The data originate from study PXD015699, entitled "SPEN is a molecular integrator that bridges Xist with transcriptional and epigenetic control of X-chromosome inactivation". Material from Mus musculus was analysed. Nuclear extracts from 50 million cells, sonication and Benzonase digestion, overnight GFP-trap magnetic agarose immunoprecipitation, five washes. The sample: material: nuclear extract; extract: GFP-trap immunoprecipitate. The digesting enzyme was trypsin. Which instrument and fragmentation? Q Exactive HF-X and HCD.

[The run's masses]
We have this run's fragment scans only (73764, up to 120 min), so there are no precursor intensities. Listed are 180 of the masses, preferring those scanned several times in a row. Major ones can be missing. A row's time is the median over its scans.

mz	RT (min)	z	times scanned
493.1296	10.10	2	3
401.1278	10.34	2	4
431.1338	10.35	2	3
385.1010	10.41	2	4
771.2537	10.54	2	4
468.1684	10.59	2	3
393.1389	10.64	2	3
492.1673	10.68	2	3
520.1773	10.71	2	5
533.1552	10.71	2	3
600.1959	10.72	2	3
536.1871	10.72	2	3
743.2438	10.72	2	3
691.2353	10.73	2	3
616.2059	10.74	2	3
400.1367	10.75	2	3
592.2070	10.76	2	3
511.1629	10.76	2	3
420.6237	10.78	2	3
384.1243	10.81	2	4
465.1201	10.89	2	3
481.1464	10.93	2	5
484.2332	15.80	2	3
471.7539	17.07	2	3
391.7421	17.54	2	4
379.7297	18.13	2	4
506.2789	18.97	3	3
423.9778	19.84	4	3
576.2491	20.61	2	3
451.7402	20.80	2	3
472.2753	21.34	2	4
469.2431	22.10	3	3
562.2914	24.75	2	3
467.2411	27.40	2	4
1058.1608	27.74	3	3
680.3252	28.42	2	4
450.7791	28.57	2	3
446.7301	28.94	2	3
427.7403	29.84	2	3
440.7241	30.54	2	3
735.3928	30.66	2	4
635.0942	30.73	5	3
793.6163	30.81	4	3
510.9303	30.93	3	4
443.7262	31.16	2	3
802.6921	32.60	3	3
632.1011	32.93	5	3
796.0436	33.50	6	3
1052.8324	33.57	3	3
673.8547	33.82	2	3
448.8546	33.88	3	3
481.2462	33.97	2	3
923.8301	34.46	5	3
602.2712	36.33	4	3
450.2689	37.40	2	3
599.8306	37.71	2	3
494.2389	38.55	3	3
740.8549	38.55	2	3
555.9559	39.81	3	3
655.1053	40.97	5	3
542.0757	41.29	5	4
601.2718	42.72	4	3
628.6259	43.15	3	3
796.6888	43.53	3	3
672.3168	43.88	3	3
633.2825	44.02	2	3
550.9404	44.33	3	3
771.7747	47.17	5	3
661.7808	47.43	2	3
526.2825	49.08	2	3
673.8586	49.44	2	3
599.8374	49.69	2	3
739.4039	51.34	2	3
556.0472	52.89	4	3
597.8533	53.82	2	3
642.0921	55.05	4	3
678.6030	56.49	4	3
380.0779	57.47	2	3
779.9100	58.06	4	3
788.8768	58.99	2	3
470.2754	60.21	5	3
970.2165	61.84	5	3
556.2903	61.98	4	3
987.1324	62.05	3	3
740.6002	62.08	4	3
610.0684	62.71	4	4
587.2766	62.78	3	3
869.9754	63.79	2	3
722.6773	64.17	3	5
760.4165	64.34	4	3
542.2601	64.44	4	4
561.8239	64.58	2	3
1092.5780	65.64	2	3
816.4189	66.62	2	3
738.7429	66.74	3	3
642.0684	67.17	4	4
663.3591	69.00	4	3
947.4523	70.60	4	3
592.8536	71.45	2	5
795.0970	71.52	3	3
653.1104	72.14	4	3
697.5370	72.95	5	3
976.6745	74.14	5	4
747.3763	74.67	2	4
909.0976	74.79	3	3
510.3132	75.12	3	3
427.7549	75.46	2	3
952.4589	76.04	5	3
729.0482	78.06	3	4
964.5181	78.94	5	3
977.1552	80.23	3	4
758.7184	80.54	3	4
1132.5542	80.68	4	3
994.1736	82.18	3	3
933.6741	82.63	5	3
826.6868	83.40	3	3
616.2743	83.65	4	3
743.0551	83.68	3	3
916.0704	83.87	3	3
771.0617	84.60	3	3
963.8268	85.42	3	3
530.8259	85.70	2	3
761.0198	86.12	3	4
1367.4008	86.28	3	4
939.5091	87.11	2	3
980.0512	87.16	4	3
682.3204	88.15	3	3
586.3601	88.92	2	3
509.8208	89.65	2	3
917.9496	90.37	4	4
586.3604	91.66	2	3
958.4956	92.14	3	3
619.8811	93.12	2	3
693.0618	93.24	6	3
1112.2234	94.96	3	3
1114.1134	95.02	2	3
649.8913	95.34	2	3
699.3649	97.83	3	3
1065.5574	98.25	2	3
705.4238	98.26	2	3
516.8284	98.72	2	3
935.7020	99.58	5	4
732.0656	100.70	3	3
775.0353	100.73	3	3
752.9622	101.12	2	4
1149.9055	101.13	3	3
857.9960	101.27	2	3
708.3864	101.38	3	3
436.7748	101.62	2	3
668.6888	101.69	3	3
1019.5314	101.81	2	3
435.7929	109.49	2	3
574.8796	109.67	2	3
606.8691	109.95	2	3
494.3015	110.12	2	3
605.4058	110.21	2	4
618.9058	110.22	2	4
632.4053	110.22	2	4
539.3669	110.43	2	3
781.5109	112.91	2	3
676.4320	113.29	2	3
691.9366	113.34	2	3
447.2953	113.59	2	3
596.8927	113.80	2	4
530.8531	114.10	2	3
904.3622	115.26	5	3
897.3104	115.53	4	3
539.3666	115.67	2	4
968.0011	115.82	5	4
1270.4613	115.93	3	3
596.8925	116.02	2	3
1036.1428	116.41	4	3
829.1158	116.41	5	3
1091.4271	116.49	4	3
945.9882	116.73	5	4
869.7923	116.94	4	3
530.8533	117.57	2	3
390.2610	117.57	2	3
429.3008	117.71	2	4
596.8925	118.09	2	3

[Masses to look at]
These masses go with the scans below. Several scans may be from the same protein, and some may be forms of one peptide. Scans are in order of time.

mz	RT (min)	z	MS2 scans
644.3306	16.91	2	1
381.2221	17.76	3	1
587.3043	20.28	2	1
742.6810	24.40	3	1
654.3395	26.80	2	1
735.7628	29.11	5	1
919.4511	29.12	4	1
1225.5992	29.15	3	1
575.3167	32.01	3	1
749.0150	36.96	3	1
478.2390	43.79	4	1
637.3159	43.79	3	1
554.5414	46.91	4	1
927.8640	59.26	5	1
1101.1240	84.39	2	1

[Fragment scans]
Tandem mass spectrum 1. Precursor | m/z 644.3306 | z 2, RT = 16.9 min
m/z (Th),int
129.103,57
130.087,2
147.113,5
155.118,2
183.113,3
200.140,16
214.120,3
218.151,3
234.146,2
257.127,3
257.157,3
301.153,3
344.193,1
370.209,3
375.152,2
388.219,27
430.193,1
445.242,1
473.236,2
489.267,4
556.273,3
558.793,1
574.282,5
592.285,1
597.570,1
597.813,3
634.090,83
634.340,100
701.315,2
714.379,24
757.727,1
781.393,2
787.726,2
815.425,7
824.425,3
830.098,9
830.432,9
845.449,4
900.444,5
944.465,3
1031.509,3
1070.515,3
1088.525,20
Potential peptides: {"AKGSETPGATPGSK": "99%"}
Peak annotations:
y1-H2O+	129.103
y1-NH3+	130.087
y1+	147.113
b2-NH3+	183.113
b2+	200.140
y2+	234.146
b4+	344.193
y4-H2O+	370.209
int GSET	375.152
y4+	388.219
a5+	445.242
b5+	473.236
y5+	489.267
b6-H2O+	556.273
b6+	574.282
y8+	714.379
y9+	815.425
b10+	900.444
y10+	944.465
y11+	1031.509
y12-H2O+	1070.515
y12+	1088.525

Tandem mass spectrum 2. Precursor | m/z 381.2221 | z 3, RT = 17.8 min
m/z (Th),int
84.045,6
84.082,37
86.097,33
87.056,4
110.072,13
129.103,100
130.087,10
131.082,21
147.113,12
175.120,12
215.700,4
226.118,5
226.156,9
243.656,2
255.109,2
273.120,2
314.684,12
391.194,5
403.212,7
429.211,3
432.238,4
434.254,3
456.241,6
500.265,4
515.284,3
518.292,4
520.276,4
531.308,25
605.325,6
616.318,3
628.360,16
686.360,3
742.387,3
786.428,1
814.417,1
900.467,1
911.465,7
Potential peptides: {"IKNGTPPMRK": "99%"}
Peak annotations:
imm. K-NH3	84.082
imm. L/I	86.097
imm. N	87.056
y1-H2O+	129.103
y1-NH3+	130.087
y1+	147.113
int NGT-H2O	255.109
int NGT	273.120
y5++	314.684
y3+	434.254
y4+	531.308
y5+	628.360
y7+	786.428
y8+	900.467

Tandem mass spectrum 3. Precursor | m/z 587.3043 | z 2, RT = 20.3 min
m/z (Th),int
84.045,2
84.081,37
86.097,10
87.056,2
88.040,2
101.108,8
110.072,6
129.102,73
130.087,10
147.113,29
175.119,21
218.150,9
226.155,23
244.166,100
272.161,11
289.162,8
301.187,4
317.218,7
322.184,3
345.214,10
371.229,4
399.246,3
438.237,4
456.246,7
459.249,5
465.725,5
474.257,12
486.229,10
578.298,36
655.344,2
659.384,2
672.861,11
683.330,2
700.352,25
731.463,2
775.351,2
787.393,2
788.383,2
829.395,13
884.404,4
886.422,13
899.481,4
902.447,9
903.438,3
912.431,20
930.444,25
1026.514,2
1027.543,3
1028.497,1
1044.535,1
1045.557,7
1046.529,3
Potential peptides: {"KNRWDETPK": "99%"}
Peak annotations:
imm. E-H2O	84.045
imm. K-NH3	84.081
imm. N	87.056
imm. D	88.040
a1+	101.108
y1-H2O+	129.102
y1-NH3+	130.087
y1+	147.113
y2-H2O+	226.155
y2+	244.166
y3+	345.214
b3+	399.246
y4-H2O+	456.246
b7++	465.725
y4+	474.257
p-H2O++	578.298
b5-NH3+	683.330
b5+	700.352
b6+	829.395
a7+	902.447
b7-H2O+	912.431
b7+	930.444

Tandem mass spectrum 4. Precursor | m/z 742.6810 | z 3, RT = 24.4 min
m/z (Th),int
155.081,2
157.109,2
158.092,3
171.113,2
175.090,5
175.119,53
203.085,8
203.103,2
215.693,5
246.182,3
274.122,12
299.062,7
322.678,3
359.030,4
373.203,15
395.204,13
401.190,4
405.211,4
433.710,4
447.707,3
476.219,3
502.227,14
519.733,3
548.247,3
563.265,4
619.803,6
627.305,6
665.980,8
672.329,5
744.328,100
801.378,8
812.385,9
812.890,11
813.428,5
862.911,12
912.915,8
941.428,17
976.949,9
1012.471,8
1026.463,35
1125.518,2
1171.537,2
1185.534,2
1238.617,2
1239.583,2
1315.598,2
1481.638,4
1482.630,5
Potential peptides: {"TERDTPGHGSGWAETPRTDR": "90%"}
Peak annotations:
y1-H2O+	157.109
y1-NH3+	158.092
y1+	175.119
a2+	203.103
y5++	322.678
y6++	373.203
b8++	447.707
b9++	476.219
b4+	502.227
b10++	519.733
b11++	548.247
y15++	812.385
y15++ M+1	812.890
y16++	862.911
b19++	1026.463
y12-NH3+	1315.598
b14+	1481.638
b14+ M+1	1482.630

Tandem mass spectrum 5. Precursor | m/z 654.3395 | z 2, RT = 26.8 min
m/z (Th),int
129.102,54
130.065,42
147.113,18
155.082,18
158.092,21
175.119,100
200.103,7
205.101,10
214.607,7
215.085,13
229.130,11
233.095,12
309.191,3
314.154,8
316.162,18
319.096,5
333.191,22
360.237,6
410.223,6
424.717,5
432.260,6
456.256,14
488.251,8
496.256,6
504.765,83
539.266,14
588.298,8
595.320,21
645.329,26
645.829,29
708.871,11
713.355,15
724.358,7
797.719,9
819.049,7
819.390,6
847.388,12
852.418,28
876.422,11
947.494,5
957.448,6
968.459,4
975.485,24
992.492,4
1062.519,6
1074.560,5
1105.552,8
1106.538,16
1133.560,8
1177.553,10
Potential peptides: {"IADRGAEYVSAR": "99%"}
Peak annotations:
y1-NH3+	158.092
y1+	175.119
y2-NH3+	229.130
y3-NH3+	316.162
y3+	333.191
y4+	432.260
b4+	456.256
b9++	488.251
b5-NH3+	496.256
y9++	504.765
y5+	595.320
p-H2O++	645.329
p-NH3++	645.829
b7+	713.355
y6+	724.358
y8+	852.418
b8+	876.422
a9+	947.494
b9+	975.485
b10+	1062.519
y10-H2O+	1105.552
y10-NH3+	1106.538
b11+	1133.560
y11-NH3+	1177.553

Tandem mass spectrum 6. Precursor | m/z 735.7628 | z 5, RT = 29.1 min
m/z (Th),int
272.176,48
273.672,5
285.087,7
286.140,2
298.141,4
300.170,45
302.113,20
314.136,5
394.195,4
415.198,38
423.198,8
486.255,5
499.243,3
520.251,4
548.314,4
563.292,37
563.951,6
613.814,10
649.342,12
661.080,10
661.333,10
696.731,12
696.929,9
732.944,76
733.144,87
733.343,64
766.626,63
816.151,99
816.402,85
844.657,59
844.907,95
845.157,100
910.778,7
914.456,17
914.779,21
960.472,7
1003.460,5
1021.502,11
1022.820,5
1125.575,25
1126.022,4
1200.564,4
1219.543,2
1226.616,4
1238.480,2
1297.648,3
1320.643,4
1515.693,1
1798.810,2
Potential peptides: {"IWDPTPSHTPAGAATPGRGDTPGHATPGHGGATSSARK": "90%"}
Peak annotations:
a2+	272.176
int TPS	286.140
b2+	300.170
int DPT	314.136
b3+	415.198
int TPSH	423.198
y10++	486.255
int PTPSH	520.251
y5+	548.314
y12++	563.292
y18+++	563.951
y13++	613.814
y14++	649.342
y30+++	914.456
y33+++	1021.502
y12+	1125.575
y13+	1226.616
y14+	1297.648
y29++	1320.643

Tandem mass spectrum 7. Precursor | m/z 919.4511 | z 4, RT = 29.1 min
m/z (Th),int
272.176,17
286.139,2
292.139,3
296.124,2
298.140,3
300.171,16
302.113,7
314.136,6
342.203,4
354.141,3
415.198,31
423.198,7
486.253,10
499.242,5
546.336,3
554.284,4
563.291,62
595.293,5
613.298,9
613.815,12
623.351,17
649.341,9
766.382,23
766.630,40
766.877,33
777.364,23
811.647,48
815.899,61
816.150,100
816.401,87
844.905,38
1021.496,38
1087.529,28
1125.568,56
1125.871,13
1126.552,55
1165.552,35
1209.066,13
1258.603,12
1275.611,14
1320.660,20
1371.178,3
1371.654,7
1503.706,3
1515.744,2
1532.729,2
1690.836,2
The same neutral mass as scan 6, at another charge and at about the same time. Recurring here: scan 6's b3+, y10++, y12+, y12++, y13++, y14++, y29++ and y33+++.
Potential peptides: {"IWDPTPSHTPAGAATPGRGDTPGHATPGHGGATSSARK": "90%"}
Peak annotations:
a2+	272.176
int TPS	286.139
int PGH	292.139
int DPT-H2O	296.124
b2+	300.171
int DPT	314.136
b3+	415.198
int TPSH	423.198
y10++	486.253
y12-H2O++	554.284
y12++	563.291
b5-H2O+	595.293
b5+	613.298
y13++	613.815
y14++	649.341
y35++++	815.899
y35++++ M+1	816.150
y35++++ M+2	816.401
y33+++	1021.496
y35+++	1087.529
y12+	1125.568
y36+++	1125.871
b26++	1275.611
y29++	1320.660
y30++	1371.178
b15+	1503.706

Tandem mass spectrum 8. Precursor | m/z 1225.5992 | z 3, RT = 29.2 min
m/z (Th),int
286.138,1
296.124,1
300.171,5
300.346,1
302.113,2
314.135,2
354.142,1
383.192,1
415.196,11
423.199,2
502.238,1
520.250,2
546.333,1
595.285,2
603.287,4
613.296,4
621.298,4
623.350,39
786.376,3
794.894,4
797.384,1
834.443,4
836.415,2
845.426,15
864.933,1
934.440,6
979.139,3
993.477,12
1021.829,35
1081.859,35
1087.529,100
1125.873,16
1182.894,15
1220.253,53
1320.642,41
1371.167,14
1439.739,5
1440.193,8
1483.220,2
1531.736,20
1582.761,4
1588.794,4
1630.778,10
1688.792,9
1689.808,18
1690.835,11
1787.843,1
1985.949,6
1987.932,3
Same neutral mass as scan 7, in a different charge state and at about the same time. Recurring here: that scan's b2+, b3+, b5+, y29++, y30++, y35+++ and y36+++.
Potential peptides: {"IWDPTPSHTPAGAATPGRGDTPGHATPGHGGATSSARK": "90%"}
Peak annotations:
int TPS	286.138
int DPT-H2O	296.124
b2+	300.171
int DPT	314.135
int PTPS	383.192
b3+	415.196
int TPSH	423.199
int PTPSH	520.250
b5-H2O+	595.285
b5+	613.296
int PTPSHT	621.298
y17-NH3++	786.376
y17++	794.894
b7+	797.384
y9+	834.443
y18-H2O++	836.415
y18++	845.426
b8+	934.440
b20++	993.477
y35+++	1087.529
y36+++	1125.873
y29++	1320.642
y30++	1371.167
y32++	1483.220
y33++	1531.736
b16-H2O+	1582.761
y17+	1588.794
y35++	1630.778
y19-NH3+	1787.843
b20+	1985.949

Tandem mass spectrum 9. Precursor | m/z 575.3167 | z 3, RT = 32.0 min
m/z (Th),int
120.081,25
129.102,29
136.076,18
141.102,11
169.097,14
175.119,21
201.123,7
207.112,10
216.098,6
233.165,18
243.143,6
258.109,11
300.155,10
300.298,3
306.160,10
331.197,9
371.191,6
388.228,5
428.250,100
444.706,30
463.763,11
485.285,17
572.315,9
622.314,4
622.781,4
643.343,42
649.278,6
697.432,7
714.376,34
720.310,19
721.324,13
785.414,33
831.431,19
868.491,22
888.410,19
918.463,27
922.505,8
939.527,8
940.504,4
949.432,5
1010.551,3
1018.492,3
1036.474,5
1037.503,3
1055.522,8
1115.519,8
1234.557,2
Potential peptides: {"AGELKVVNGAAASQPPSK": "99%"}
Peak annotations:
y1-H2O+	129.102
int SQ	216.098
b3+	258.109
int GEL	300.155
y3+	331.197
b4+	371.191
y4+	428.250
y6+	643.343
b7+	697.432
y7+	714.376
y8+	785.414
b9+	868.491
b10-NH3+	922.505
b10+	939.527
b11+	1010.551
Apparently also in the isolation window: MGDGRAGAGMITQHSSTASPVNR [z=4] - y1+ 175.119, y3+ 388.228, y4+ 485.285, y5+ 572.315, y8+ 831.431, y9+ 918.463, y10+ 1055.522

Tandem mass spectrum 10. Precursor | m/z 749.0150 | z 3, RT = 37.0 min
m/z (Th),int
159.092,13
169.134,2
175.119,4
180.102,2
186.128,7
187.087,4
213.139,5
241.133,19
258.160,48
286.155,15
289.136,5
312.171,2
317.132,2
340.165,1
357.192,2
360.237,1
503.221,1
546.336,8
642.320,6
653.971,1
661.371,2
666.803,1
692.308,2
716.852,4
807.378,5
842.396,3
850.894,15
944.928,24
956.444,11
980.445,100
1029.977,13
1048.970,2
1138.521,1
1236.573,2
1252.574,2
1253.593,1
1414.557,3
Potential peptides: none found

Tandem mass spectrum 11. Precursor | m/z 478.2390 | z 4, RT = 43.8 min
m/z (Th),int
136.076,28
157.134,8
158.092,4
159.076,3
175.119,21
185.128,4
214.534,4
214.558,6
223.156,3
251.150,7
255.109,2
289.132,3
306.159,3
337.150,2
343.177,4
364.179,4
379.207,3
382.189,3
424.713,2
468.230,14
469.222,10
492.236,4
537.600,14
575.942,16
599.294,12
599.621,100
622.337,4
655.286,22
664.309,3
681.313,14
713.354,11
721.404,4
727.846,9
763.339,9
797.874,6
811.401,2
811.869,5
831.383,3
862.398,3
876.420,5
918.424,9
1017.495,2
Against scan 5, the neutral mass is about 602.26 Da heavier. Recurring here: that scan's b7+, b8+ and y1+.
Potential peptides: {"IADRGAEYVSAREWMR": "99%"}
Peak annotations:
imm. Y	136.076
a2+	157.134
y1-NH3+	158.092
int SA	159.076
y1+	175.119
b2+	185.128
y2-NH3+	289.132
y2+	306.159
y6++	424.713
y7++	468.230
y3+	492.236
y13+++	537.600
y14+++	575.942
y9++	599.294
y15+++	599.621
b7+	713.354
y12++	727.846
b8+	876.420
y7-NH3+	918.424
y8-NH3+	1017.495
Apparently also in the isolation window: HIMGQNVADYMR [z=3] - b2+ 251.150, b3+ 382.189, y3+ 469.222, y5+ 655.286, b6+ 681.313

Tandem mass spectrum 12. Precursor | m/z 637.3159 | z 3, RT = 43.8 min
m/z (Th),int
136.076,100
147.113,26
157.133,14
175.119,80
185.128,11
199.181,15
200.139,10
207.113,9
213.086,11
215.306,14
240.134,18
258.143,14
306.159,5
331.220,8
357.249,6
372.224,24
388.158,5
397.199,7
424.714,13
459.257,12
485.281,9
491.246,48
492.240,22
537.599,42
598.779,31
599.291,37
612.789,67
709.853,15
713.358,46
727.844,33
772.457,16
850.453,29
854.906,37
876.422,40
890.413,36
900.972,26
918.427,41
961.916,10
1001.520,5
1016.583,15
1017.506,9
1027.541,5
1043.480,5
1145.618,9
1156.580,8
The same neutral mass as scan 11, at another charge and at about the same time. Shared peaks include scan 11's b8+, y1+, y2+, y3+, y6++, y9++, y12++ and y13+++.
Potential peptides: {"IADRGAEYVSAREWMR": "99%"}
Peak annotations:
imm. Y	136.076
a2+	157.133
y1+	175.119
b2+	185.128
int VSA-H2O	240.134
int VSA	258.143
y2+	306.159
y6++	424.714
y3+	492.240
y13+++	537.599
y9++	599.291
b13++	709.853
b7+	713.358
y12++	727.844
y14-NH3++	854.906
b8+	876.422
y15-NH3++	890.413
y7-NH3+	918.427

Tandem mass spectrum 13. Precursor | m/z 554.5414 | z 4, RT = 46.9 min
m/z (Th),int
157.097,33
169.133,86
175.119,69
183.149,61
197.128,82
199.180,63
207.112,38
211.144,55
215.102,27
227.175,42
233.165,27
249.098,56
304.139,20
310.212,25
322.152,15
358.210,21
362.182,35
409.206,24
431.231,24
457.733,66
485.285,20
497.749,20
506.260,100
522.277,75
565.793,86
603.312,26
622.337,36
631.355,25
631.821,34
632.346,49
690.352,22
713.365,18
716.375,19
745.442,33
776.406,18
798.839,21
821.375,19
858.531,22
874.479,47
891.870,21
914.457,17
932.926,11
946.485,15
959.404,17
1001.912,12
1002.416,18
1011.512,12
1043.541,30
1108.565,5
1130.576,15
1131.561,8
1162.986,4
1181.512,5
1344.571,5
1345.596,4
Potential peptides: {"LLVDVDESTLSPEEQKERK": "90%"}
Peak annotations:
a2+	199.180
b2+	227.175
y8++	522.277
y9++	565.793
y10++	622.337
b18+++	690.352
y12++	716.375
y7+	946.485
y8+	1043.541
y9+	1130.576

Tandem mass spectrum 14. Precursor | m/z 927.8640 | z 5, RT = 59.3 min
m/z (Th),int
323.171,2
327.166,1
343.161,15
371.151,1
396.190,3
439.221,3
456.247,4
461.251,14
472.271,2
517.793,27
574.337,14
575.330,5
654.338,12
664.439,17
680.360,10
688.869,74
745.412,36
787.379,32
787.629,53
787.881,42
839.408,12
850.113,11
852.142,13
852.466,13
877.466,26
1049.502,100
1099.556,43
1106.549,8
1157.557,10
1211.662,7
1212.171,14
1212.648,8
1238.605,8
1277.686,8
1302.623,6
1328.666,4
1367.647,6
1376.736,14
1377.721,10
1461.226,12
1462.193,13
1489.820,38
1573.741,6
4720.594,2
Potential peptides: {"KPGYHAPVALLNDIPQSTEQYDPFAEHRPPKIADREDEYK": "90%"}
Peak annotations:
int LND	343.161
y3+	439.221
int LLND	456.247
b9++	461.251
b10++	517.793
b11++	574.337
b6+	654.338
b13-NH3++	680.360
b13++	688.869
b14++	745.412
y26+++	1049.502
y18++	1099.556
y20++	1238.605
y21++	1302.623
b13+	1376.736
b14+	1489.820
y26++	1573.741

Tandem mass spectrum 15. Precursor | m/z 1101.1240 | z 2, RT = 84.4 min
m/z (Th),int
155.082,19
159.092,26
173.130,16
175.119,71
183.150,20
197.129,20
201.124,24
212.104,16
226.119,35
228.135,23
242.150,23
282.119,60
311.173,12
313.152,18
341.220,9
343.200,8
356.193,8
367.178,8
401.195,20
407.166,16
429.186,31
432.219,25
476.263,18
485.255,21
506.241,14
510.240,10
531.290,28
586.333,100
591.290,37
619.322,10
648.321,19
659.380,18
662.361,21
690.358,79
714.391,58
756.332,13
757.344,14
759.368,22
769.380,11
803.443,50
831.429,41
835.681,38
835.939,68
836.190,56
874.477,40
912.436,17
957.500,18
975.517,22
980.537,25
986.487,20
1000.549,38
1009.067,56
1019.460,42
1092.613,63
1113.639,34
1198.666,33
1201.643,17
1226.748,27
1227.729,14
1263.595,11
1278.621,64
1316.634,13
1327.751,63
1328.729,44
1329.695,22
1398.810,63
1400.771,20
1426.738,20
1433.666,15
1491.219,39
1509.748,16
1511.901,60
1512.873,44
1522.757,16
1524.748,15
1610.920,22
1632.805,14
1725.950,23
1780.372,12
Potential peptides: {"AIGPHDVLATLLNNLKVQER": "99%"}
Peak annotations:
y1+	175.119
b3+	242.150
int LLN	341.220
int GPHD	407.166
y3+	432.219
b5+	476.263
y4+	531.290
b6+	591.290
y5+	659.380
a7+	662.361
b7+	690.358
b8+	803.443
b9+	874.477
b10+	975.517
y8+	1000.549
y18++	1009.067
p-NH3++	1092.613
y9+	1113.639
y12+	1398.810
y13+	1511.901

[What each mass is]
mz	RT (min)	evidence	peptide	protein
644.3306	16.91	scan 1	AKGSETPGATPGSK	Sf3b1
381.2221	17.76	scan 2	IKNGTPPMRK	Sf3b1
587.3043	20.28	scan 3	KNRWDETPK	Sf3b1
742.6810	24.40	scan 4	TERDTPGHGSGWAETPRTDR	Sf3b1
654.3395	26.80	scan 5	IADRGAEYVSAR	Sf3b1
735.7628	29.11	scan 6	IWDPTPSHTPAGAATPGRGDTPGHATPGHGGATSSARK	Sf3b1
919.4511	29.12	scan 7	IWDPTPSHTPAGAATPGRGDTPGHATPGHGGATSSARK	Sf3b1
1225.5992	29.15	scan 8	IWDPTPSHTPAGAATPGRGDTPGHATPGHGGATSSARK	Sf3b1
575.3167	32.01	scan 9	AGELKVVNGAAASQPPSK	Sf3b1
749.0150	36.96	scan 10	unassigned	-
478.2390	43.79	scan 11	IADRGAEYVSAREWMR	Sf3b1
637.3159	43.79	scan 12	IADRGAEYVSAREWMR	Sf3b1
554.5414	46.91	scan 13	LLVDVDESTLSPEEQKERK	Sf3b1
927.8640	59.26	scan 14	KPGYHAPVALLNDIPQSTEQYDPFAEHRPPKIADREDEYK	Sf3b1
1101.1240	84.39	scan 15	AIGPHDVLATLLNNLKVQER	Sf3b1

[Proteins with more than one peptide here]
- Scans 1, 2, 3, 4, 5, 6, 7, 8, 9, 11, 12, 13, 14 and 15: 11 peptides of Splicing factor 3B subunit 1 (Sf3b1, Q99NB9). These scans cover residues 81-120, 178-195, 239-318, 478-496, 504-513, 1042-1057 and 1087-1106 of its 1304 residues.